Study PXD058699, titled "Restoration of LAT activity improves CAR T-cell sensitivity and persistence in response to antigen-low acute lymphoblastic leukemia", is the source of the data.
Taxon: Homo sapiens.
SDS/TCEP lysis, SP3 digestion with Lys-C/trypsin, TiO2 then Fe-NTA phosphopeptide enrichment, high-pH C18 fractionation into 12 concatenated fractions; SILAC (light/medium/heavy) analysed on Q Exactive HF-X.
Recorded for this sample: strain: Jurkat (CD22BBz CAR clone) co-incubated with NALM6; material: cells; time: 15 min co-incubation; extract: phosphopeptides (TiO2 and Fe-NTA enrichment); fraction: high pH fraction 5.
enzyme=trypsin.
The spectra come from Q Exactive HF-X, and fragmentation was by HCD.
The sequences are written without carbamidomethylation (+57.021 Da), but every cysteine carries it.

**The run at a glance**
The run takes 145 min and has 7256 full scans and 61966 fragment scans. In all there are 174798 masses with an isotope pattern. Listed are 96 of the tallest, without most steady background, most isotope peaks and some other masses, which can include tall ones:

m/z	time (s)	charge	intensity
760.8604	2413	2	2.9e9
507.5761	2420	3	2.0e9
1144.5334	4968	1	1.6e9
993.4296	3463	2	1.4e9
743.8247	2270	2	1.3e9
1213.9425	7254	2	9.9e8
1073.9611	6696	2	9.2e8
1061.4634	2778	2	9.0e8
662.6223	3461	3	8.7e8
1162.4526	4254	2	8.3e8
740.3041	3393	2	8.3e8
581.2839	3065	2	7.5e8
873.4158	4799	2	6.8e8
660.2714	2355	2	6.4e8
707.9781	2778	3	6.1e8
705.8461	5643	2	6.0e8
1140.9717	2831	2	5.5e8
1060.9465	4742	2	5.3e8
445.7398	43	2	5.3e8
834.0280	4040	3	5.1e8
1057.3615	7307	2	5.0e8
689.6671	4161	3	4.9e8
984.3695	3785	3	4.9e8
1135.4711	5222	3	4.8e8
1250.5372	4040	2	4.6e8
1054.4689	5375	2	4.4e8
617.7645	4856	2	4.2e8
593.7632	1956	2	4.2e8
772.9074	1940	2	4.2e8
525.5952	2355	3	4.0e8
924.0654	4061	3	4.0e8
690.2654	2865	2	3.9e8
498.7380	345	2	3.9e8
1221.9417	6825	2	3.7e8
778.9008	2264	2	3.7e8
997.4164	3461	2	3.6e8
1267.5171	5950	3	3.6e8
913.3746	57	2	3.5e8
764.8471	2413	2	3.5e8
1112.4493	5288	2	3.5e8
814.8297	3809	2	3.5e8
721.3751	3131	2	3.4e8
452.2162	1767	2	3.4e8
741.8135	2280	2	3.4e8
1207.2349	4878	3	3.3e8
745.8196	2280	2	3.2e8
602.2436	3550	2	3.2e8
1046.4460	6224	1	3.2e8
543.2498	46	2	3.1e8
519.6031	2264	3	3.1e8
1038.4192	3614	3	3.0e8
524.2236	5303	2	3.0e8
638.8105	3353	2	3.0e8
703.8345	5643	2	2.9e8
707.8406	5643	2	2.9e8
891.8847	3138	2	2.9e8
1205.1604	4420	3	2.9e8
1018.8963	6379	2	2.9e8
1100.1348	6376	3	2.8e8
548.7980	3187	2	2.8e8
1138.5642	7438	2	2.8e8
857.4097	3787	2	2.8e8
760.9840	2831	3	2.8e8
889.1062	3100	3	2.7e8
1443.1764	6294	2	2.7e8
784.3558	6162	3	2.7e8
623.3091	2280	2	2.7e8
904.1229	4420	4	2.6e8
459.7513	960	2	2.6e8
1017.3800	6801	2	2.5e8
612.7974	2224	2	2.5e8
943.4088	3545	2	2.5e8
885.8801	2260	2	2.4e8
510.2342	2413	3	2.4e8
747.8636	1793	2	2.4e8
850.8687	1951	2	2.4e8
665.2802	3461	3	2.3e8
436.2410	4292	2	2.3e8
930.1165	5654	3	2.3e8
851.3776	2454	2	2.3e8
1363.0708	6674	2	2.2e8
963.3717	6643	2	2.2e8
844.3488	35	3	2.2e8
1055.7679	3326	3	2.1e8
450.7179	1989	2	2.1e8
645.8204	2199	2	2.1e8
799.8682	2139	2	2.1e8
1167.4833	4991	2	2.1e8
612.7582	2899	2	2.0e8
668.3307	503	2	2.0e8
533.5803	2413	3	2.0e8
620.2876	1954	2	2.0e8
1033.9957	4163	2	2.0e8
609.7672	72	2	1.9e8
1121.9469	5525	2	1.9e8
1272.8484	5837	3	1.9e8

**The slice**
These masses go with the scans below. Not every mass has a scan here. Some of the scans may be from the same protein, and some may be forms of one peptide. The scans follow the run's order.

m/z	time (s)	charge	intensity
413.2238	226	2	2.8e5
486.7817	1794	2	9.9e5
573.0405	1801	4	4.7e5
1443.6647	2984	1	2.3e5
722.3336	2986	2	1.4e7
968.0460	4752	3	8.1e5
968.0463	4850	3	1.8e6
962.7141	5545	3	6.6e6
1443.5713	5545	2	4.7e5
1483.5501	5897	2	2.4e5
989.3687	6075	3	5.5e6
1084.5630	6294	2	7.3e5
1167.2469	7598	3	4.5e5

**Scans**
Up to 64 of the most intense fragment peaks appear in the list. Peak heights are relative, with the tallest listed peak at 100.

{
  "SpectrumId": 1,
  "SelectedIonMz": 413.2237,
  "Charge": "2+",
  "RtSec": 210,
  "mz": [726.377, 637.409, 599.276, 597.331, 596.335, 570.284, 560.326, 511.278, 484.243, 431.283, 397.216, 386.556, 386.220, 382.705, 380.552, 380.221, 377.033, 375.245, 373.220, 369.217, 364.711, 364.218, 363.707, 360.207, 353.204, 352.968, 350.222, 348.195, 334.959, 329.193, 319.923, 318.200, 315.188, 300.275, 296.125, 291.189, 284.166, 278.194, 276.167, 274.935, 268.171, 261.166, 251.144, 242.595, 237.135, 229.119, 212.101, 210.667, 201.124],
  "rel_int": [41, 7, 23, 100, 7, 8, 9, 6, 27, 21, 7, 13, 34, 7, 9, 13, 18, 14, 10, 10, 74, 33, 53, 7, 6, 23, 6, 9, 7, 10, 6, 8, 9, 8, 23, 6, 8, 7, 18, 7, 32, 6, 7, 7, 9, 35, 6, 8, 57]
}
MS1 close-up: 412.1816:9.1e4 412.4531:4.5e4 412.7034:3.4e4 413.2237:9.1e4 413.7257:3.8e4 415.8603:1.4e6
What each peak is: 268.17: y2; 397.22: y3; 484.24: y4; 597.33: y5; 726.38: y6; 229.12: b2; 251.14: y2-NH3; 201.12: a2
First choice: VELSESR[+6.0201] (99%)

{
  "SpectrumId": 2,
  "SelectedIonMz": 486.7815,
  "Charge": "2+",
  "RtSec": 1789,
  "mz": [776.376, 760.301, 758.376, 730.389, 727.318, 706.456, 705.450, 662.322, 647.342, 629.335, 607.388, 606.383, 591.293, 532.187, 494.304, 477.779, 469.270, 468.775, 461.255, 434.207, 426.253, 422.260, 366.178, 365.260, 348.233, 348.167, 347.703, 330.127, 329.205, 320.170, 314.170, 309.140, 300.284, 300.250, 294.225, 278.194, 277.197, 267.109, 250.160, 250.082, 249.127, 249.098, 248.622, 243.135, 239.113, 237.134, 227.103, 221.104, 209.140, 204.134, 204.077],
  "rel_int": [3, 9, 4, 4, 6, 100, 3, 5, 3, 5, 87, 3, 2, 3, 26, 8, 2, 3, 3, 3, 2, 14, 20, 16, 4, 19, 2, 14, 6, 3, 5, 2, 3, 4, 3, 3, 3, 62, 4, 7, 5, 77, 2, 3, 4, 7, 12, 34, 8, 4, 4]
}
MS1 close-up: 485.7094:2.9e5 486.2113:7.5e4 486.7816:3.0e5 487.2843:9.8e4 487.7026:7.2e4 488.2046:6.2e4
What each peak is: 294.23: y2; 365.26: y3; 494.30: y4; 607.39: y5; 706.46: y6; 422.26: y7(2+); 267.11: b2; 366.18: b3; 277.20: y2-NH3; 348.23: y3-NH3; 249.10: b2-H2O; 348.17: b3-H2O; 461.26: b4-H2O; 239.11: a2; 477.78: precursor-H2O(2+); 209.14: internal-HV-CO; 237.13: internal-HV; 243.14: internal-IE; 314.17: internal-IEA
First choice: EHVIEALR[+6.0201] (99%)

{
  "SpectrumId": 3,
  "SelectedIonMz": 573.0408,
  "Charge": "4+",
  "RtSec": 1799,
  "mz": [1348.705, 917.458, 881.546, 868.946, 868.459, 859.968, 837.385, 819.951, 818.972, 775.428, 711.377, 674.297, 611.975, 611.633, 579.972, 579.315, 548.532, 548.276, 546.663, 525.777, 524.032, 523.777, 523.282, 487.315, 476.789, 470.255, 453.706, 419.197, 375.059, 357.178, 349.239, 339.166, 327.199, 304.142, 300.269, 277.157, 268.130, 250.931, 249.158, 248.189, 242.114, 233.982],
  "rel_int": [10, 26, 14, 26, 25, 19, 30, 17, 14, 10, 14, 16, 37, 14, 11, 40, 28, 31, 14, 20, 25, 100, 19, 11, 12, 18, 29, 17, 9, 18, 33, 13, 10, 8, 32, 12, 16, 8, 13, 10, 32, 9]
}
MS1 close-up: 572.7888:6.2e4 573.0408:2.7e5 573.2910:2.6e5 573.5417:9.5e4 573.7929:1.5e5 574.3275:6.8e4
What each peak is: 349.24: y3; 837.39: y7; 419.20: y7(2+); 674.30: y11(2+); 868.95: y15(2+); 917.46: y16(2+); 611.98: y16(3+); 548.28: y20(4+); 775.43: b15(2+); 453.71: y8-H3PO4(2+); 819.95: y15-H3PO4(2+); 868.46: y16-H3PO4(2+); 357.18: internal-PTSA; 548.53: y20(4+) isotope
First choice: VPTSAPSLGK[+4.0251]PNK[+4.0251]S[+79.9663]PHSS[+79.9663]PTK[+4.0251] (65%) or VPTSAPSLGK[+4.0251]PNK[+4.0251]S[+79.9663]PHS[+79.9663]SPTK[+4.0251] (10%) or something unlisted (25%)
Localization is not certain.

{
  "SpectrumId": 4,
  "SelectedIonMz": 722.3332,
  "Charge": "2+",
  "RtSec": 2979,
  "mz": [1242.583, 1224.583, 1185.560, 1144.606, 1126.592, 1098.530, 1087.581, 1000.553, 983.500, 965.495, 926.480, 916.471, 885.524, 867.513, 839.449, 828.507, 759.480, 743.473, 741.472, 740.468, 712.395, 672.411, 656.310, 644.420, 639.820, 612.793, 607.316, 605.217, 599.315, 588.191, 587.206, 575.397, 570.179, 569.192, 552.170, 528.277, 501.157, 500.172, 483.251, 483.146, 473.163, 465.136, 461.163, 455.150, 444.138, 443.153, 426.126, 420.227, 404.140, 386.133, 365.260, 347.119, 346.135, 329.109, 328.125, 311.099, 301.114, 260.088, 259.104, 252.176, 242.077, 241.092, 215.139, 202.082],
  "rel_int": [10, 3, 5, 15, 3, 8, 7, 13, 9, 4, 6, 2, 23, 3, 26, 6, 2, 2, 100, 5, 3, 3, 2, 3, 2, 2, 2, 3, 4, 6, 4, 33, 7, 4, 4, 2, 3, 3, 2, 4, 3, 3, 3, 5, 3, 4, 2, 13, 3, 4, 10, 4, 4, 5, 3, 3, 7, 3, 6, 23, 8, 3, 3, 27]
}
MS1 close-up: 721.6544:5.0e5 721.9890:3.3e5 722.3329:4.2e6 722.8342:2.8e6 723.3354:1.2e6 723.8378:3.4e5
What each peak is: 252.18: y2; 365.26: y3; 575.40: y5; 839.45: y7; 420.23: y7(2+); 926.48: y8; 983.50: y9; 1098.53: y10; 1185.56: y11; 1242.58: y12; 202.08: b2; 259.10: b3; 346.14: b4; 461.16: b5; 605.22: b7; 644.42: y6-H3PO4; 741.47: y7-H3PO4; 828.51: y8-H3PO4; 885.52: y9-H3PO4; 965.50: y9-H2O; 483.25: y9-H2O(2+); 1000.55: y10-H3PO4; 1087.58: y11-H3PO4; 1144.61: y12-H3PO4; 1224.58: y12-H2O; 612.79: y12-H2O(2+); 656.31: y13-H2O(2+); 241.09: b3-H2O; 242.08: b3-NH3; 328.13: b4-H2O; 329.11: b4-NH3; 443.15: b5-H2O; 444.14: b5-NH3; 500.17: b6-H2O; 501.16: b6-NH3; 587.21: b7-H2O; 588.19: b7-NH3; 260.09: internal-GSD; 347.12: internal-SGSD
First choice: NSGSDGSPS[+79.9663]PLLAR[+6.0201] (99%)

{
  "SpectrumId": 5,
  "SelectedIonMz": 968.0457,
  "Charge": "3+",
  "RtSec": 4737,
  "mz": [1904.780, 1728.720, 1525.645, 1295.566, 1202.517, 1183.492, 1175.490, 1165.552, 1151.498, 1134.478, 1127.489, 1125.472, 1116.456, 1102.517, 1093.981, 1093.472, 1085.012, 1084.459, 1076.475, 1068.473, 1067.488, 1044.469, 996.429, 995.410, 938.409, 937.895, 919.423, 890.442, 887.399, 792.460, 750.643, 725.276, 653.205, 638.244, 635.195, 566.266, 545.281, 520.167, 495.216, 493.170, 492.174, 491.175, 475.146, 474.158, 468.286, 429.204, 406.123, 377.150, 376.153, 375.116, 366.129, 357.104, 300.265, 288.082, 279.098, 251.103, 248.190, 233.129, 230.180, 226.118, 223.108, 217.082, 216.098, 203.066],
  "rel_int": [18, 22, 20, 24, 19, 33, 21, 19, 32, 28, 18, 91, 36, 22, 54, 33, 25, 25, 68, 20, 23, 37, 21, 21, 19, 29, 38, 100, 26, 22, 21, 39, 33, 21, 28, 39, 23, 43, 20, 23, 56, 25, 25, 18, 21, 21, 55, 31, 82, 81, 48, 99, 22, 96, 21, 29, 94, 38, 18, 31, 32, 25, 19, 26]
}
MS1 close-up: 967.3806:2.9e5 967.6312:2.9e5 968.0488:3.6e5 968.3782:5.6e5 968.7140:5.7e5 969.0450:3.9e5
What each peak is: 248.19: y2; 429.20: y3; 566.27: y4; 890.44: y7; 1295.57: y10; 1525.65: y12; 937.90: y15(2+); 995.41: y16(2+); 1125.47: y18(2+); 288.08: b3; 375.12: b4; 653.21: b6; 230.18: y2-H2O; 468.29: y4-H3PO4; 792.46: y7-H3PO4; 1102.52: y9-CH4SO; 1076.48: y18-H3PO4(2+); 1093.47: y18-CH4SO(2+); 1116.46: y18-H2O(2+); 357.10: b4-H2O; 520.17: b5-H2O; 635.20: b6-H2O; 203.07: internal-DS; 217.08: internal-DT; 223.11: internal-SY-CO; 226.12: internal-PQ; 251.10: internal-SY; 279.10: internal-YD; 366.13: internal-DSY; 376.15: internal-YDP; 491.18: internal-DPYD; 725.28: internal-PYDFSD; 1093.98: y18-CH4SO(2+) isotope
First choice: DGDSYDPYDFSDTEEEM[+15.9949]PQVHT[+79.9663]PK[+4.0251] (90%)

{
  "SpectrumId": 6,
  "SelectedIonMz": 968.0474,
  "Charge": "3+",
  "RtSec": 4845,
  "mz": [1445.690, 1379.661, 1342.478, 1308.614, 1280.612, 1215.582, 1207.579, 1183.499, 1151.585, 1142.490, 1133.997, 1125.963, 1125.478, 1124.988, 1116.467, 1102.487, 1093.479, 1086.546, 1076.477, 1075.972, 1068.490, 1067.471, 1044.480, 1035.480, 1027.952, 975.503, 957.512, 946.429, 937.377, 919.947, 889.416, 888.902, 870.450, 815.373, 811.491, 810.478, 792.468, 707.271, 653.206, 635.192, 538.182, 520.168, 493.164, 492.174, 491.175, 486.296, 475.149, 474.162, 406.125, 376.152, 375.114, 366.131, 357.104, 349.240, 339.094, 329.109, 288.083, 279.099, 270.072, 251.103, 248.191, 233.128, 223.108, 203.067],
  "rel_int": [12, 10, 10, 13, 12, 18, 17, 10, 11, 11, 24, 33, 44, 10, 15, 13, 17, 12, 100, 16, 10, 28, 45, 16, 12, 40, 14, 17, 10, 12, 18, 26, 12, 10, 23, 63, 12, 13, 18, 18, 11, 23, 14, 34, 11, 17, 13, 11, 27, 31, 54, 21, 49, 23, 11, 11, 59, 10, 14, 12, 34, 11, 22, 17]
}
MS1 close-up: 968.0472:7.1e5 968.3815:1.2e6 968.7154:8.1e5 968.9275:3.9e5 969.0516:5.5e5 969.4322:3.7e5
Same precursor as scan 5, but 2 min later. A modification may sit on another residue here, which would move the fragments between the two sites. Recurring here: scan 5's b3, b4, b6, y2 and y18(2+).
What each peak is: 248.19: y2; 349.24: y3; 486.30: y4; 810.48: y7; 957.51: y8; 1086.55: y9; 1445.69: y12; 1125.48: y18(2+); 288.08: b3; 375.11: b4; 538.18: b5; 653.21: b6; 792.47: y7-H2O; 815.37: y14-H3PO4(2+); 888.90: y15-H3PO4(2+); 946.43: y16-H3PO4(2+); 1027.95: y17-H3PO4(2+); 1076.48: y18-H3PO4(2+); 1116.47: y18-H2O(2+); 1134.00: y19-H3PO4(2+); 270.07: b3-H2O; 357.10: b4-H2O; 520.17: b5-H2O; 635.19: b6-H2O; 203.07: internal-DS; 223.11: internal-SY-CO; 251.10: internal-SY; 279.10: internal-YD; 366.13: internal-DSY; 376.15: internal-YDP; 406.13: internal-EEM[+15.9949]; 491.18: internal-DPYD
First choice: DGDSYDPYDFS[+79.9663]DTEEEM[+15.9949]PQVHTPK[+4.0251] (95%)

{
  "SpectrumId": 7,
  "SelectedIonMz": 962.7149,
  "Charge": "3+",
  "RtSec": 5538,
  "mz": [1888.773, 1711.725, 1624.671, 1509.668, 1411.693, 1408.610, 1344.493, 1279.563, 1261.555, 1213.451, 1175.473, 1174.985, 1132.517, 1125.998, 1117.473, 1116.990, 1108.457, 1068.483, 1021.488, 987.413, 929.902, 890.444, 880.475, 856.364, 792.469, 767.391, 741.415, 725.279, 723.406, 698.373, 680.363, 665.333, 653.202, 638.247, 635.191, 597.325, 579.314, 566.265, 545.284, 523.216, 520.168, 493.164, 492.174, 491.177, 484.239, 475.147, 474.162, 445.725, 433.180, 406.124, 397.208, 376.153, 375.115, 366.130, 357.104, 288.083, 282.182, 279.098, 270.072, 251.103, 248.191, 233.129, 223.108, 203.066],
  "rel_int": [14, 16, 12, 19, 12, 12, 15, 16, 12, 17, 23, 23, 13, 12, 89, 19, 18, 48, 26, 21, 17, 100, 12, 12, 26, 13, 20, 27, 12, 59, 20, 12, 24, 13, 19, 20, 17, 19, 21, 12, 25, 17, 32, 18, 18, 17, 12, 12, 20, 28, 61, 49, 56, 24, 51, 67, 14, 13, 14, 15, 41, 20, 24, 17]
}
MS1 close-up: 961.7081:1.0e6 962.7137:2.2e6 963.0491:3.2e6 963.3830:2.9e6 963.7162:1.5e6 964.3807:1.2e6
Compared with scan 5, the neutral mass is about 15.99 Da lighter. Shared peaks include scan 5's b3, b4, b6, y2, y4 and y7. Shifted by that mass, divided by the ion's charge: that scan's y10 to 1279.56, y12 to 1509.67, y15(2+) to 929.90, y16(2+) to 987.41, y18(2+) to 1117.47.
What each peak is: 248.19: y2; 566.27: y4; 665.33: y5; 890.44: y7; 445.73: y7(2+); 1021.49: y8; 1279.56: y10; 1408.61: y11; 1509.67: y12; 1624.67: y13; 1711.73: y14; 856.36: y14(2+); 929.90: y15(2+); 987.41: y16(2+); 1117.47: y18(2+); 1174.99: y19(2+); 288.08: b3; 375.12: b4; 653.20: b6; 792.47: y7-H3PO4; 1132.52: y9-H2O; 1261.56: y10-H2O; 1411.69: y12-H3PO4; 1068.48: y18-H3PO4(2+); 1108.46: y18-H2O(2+); 1126.00: y19-H3PO4(2+); 270.07: b3-H2O; 357.10: b4-H2O; 520.17: b5-H2O; 635.19: b6-H2O; 203.07: internal-DS; 223.11: internal-SY-CO; 251.10: internal-SY; 279.10: internal-YD; 366.13: internal-DSY; 376.15: internal-YDP; 491.18: internal-DPYD; 523.22: internal-PYDF; 725.28: internal-PYDFSD
First choice: DGDSYDPYDFSDTEEEMPQVHT[+79.9663]PK[+4.0251] (99%)

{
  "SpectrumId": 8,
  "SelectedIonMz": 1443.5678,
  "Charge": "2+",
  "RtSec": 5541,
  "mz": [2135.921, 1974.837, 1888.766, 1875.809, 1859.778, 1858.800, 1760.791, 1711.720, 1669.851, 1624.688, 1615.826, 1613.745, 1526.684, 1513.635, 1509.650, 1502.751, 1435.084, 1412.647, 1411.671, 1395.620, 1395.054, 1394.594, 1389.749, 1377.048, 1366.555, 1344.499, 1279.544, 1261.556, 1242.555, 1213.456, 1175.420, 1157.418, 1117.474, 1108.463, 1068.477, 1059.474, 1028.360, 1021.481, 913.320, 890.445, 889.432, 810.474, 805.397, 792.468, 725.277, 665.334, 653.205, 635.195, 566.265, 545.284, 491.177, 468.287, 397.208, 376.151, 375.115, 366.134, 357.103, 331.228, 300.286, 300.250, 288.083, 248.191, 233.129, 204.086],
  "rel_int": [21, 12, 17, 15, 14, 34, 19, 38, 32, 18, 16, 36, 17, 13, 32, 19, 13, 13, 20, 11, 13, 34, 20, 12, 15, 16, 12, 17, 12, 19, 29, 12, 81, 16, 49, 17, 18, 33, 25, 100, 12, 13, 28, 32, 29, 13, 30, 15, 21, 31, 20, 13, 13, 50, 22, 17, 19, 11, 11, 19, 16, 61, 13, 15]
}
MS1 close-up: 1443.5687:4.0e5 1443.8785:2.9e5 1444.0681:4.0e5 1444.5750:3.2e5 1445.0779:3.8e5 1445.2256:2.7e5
Same neutral mass as scan 7, at another charge and at about the same time. The peaks in common include that scan's y4, y5, y7, y8, y12, y13, y14 and y18(2+).
What each peak is: 248.19: y2; 566.27: y4; 665.33: y5; 890.45: y7; 1021.48: y8; 1509.65: y12; 1624.69: y13; 1711.72: y14; 1858.80: y15; 1117.47: y18(2+); 288.08: b3; 375.12: b4; 653.21: b6; 913.32: b8; 1028.36: b9; 1175.42: b10; 331.23: y3-H3PO4; 468.29: y4-H3PO4; 792.47: y7-H3PO4; 1261.56: y10-H2O; 1411.67: y12-H3PO4; 1613.75: y14-H3PO4; 1068.48: y18-H3PO4(2+); 1108.46: y18-H2O(2+); 1377.05: y23-H2O(2+); 357.10: b4-H2O; 635.20: b6-H2O; 1157.42: b10-H2O; 1394.59: precursor-H3PO4(2+); 376.15: internal-YDP; 491.18: internal-DPYD; 725.28: internal-PYDFSD
First choice: DGDSYDPYDFSDTEEEMPQVHT[+79.9663]PK[+4.0251] (99%)

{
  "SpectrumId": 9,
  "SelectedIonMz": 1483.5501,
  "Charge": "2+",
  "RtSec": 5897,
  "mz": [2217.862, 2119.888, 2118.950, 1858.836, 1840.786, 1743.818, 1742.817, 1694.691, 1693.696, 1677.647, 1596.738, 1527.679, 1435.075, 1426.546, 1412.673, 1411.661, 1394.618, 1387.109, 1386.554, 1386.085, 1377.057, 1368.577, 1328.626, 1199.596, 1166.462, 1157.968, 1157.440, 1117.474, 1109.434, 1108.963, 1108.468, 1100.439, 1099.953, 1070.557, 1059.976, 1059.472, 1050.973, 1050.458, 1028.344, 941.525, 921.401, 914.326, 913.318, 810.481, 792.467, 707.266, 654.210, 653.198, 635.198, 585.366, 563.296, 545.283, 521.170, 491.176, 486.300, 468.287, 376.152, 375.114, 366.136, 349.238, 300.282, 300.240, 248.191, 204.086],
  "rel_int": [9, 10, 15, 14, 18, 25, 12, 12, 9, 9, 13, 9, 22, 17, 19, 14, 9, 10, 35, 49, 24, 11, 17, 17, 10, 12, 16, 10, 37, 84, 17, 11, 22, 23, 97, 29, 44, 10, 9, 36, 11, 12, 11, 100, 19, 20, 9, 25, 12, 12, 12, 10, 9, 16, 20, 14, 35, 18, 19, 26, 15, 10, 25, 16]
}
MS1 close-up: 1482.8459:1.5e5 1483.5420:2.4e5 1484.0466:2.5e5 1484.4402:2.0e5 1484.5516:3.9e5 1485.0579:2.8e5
Compared with scan 7, this peptide measures about 79.96 Da heavier. Recurring here: that scan's b4, b6 and y2. Moved by the same mass, divided by the ion's charge: scan 7's y18(2+) to 1157.44.
What each peak is: 248.19: y2; 349.24: y3; 486.30: y4; 585.37: y5; 810.48: y7; 941.53: y8; 1070.56: y9; 1199.60: y10; 1328.63: y11; 1157.44: y18(2+); 375.11: b4; 653.20: b6; 913.32: b8; 1028.34: b9; 468.29: y4-H2O; 792.47: y7-H2O; 1411.66: y12-H3PO4; 1693.70: y14-H3PO4; 1840.79: y15-H3PO4; 1108.47: y18-H3PO4(2+); 1377.06: y23-H3PO4(2+); 635.20: b6-H2O; 376.15: internal-YDP; 491.18: internal-DPYD; 563.30: internal-PQVHT; 914.33: b8 isotope; 1412.67: y12-H3PO4 isotope; 1694.69: y14-H3PO4 isotope
First choice: DGDSYDPYDFS[+79.9663]DT[+79.9663]EEEMPQVHTPK[+4.0251] (99%)

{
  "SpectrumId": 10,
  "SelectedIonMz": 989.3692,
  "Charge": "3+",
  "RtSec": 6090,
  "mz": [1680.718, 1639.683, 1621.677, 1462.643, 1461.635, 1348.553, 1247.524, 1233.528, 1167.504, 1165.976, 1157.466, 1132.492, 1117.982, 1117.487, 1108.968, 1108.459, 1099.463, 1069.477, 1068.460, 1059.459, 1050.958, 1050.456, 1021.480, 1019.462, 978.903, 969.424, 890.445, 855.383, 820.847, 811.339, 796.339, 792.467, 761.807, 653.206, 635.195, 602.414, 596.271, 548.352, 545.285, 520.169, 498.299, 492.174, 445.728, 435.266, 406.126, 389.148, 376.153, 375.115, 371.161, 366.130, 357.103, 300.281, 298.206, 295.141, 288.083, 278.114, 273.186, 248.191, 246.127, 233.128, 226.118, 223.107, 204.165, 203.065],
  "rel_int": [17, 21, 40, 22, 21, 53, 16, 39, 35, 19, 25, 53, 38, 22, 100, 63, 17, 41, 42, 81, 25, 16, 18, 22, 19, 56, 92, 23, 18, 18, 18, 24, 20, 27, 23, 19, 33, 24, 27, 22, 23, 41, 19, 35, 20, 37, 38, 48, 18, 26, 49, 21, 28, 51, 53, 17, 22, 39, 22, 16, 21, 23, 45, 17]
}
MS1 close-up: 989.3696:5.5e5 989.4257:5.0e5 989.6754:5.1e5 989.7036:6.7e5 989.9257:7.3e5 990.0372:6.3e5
What each peak is: 248.19: y2; 890.45: y7; 445.73: y7(2+); 1021.48: y8; 288.08: b3; 375.12: b4; 653.21: b6; 792.47: y7-H3PO4; 978.90: y16-NH3(2+); 1108.46: y18-H3PO4(2+); 1165.98: y19-H3PO4(2+); 357.10: b4-H2O; 520.17: b5-H2O; 635.20: b6-H2O; 366.13: internal-DSY; 376.15: internal-YDP; 1108.97: y18-H3PO4(2+) isotope
First choice: DGDSYDPY[+79.9663]DFSDTEEEMPQVHT[+79.9663]PK[+4.0251] (35%) or DGDSYDPYDFS[+79.9663]DTEEEMPQVHT[+79.9663]PK[+4.0251] (30%) or DGDSYDPYDFSDT[+79.9663]EEEMPQVHT[+79.9663]PK[+4.0251] (25%)
Localization is not certain.

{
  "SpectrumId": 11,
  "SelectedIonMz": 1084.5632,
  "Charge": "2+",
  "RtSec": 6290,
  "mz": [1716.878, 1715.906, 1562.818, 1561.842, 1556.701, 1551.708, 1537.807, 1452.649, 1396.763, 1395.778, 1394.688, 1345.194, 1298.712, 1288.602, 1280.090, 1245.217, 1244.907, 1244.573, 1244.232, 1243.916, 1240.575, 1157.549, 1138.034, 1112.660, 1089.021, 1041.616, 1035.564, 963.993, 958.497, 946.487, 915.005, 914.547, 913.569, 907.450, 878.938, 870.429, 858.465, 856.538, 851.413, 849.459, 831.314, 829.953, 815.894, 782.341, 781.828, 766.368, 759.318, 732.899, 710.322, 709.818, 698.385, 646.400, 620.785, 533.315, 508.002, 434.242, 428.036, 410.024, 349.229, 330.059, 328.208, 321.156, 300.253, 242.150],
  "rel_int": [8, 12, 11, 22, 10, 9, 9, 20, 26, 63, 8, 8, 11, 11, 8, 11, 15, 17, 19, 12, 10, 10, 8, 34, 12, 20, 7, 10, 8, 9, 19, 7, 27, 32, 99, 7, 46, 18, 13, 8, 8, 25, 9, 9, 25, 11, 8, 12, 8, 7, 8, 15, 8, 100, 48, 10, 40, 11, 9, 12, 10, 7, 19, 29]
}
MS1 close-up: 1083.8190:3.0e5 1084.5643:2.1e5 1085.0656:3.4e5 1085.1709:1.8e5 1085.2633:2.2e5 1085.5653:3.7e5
What each peak is: 349.23: y3; 533.32: y5; 646.40: y6; 856.54: y8; 913.57: y9; 1041.62: y10; 1112.66: y11; 1298.71: y13; 1395.78: y14; 698.39: y14(2+); 878.94: y17(2+); 907.45: y18(2+); 963.99: y19(2+); 242.15: b2; 870.43: b8; 732.90: y15-H3PO4(2+); 1561.84: y16-H3PO4; 829.95: y17-H3PO4(2+); 1715.91: y18-H3PO4; 858.47: y18-H3PO4(2+); 915.01: y19-H3PO4(2+); 958.50: b10-H3PO4; 1035.56: precursor-H3PO4(2+)
First choice: LQIGPPS[+79.9663]PGEAQGPLLPSPAR[+6.0201] (99%)

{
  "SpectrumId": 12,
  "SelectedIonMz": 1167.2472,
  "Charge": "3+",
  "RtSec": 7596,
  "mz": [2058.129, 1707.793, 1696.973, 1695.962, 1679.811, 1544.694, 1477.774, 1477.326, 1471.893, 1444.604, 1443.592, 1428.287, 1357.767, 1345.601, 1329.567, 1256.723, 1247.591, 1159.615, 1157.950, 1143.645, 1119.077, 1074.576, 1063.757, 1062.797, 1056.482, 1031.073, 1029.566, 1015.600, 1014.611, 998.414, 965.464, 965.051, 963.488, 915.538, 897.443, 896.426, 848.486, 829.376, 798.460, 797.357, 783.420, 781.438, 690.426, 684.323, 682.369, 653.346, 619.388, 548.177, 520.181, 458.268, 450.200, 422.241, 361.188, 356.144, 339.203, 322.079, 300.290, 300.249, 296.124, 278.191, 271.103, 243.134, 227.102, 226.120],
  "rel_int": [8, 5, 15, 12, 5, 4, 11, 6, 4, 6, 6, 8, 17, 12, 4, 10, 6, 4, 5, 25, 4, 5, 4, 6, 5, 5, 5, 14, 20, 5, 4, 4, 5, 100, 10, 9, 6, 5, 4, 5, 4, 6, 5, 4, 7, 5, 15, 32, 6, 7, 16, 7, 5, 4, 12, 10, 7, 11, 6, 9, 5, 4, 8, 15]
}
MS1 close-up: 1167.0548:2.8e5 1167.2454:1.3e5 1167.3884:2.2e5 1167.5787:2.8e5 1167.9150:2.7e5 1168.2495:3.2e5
What each peak is: 619.39: y5; 690.43: y6; 915.54: y8; 458.27: y8(2+); 1014.61: y9; 1143.65: y10; 1256.72: y11; 1357.77: y12; 1695.96: y15; 848.49: y15(2+); 322.08: b3; 548.18: b5; 1443.59: b13; 450.20: b5-H3PO4; 1345.60: b13-H3PO4; 520.18: a5; 226.12: internal-PQ; 227.10: internal-PE; 243.13: internal-LE; 339.20: internal-PLQ; 1444.60: b13 isotope; 1696.97: y15 isotope
First choice: GPS[+79.9663]PEPPPS[+79.9663]PLQVPTYPQLTLEVPQAPEVLR[+6.0201] (90%)

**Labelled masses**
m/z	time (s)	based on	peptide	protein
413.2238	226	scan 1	VELSESR[+6.0201]	MCM3
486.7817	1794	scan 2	EHVIEALR[+6.0201]	RPL10 (or a close relative)
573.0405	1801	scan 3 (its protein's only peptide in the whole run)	VPTSAPSLGK[+4.0251]PNK[+4.0251]S[+79.9663]PHSS[+79.9663]PTK[+4.0251] (uncertain)	NCKAP5L, if the peptide is right (rests on one peptide)
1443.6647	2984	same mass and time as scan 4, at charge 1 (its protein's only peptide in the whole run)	NSGSDGSPS[+79.9663]PLLAR[+6.0201]	NCKAP5L (rests on one peptide)
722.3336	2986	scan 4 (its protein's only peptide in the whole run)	NSGSDGSPS[+79.9663]PLLAR[+6.0201]	NCKAP5L (rests on one peptide)
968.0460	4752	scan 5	DGDSYDPYDFSDTEEEM[+15.9949]PQVHT[+79.9663]PK[+4.0251]	MCM3
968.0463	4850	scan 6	DGDSYDPYDFS[+79.9663]DTEEEM[+15.9949]PQVHTPK[+4.0251]	MCM3
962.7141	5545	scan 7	DGDSYDPYDFSDTEEEMPQVHT[+79.9663]PK[+4.0251]	MCM3
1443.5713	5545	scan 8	DGDSYDPYDFSDTEEEMPQVHT[+79.9663]PK[+4.0251]	MCM3
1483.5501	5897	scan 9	DGDSYDPYDFS[+79.9663]DT[+79.9663]EEEMPQVHTPK[+4.0251]	MCM3
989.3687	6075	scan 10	DGDSYDPY[+79.9663]DFSDTEEEMPQVHT[+79.9663]PK[+4.0251] (site uncertain)	MCM3
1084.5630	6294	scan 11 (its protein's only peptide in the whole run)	LQIGPPS[+79.9663]PGEAQGPLLPSPAR[+6.0201]	NCKAP5L (rests on one peptide)
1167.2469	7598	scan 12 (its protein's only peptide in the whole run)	GPS[+79.9663]PEPPPS[+79.9663]PLQVPTYPQLTLEVPQAPEVLR[+6.0201]	NCKAP5L (rests on one peptide)

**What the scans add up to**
- Scans 1, 5, 6, 7, 8, 9 and 10: 2 peptides of DNA replication licensing factor MCM3 (MCM3, P25205). These scans cover residues 701-724 and 737-743 of its 808 residues.
- Scans 4, 11 and 12: 3 peptides of Nck-associated protein 5-like (NCKAP5L, Q9HCH0). These scans cover residues 434-454, 490-503 and 569-599 of its 1334 residues. Scan 3 may belong here too.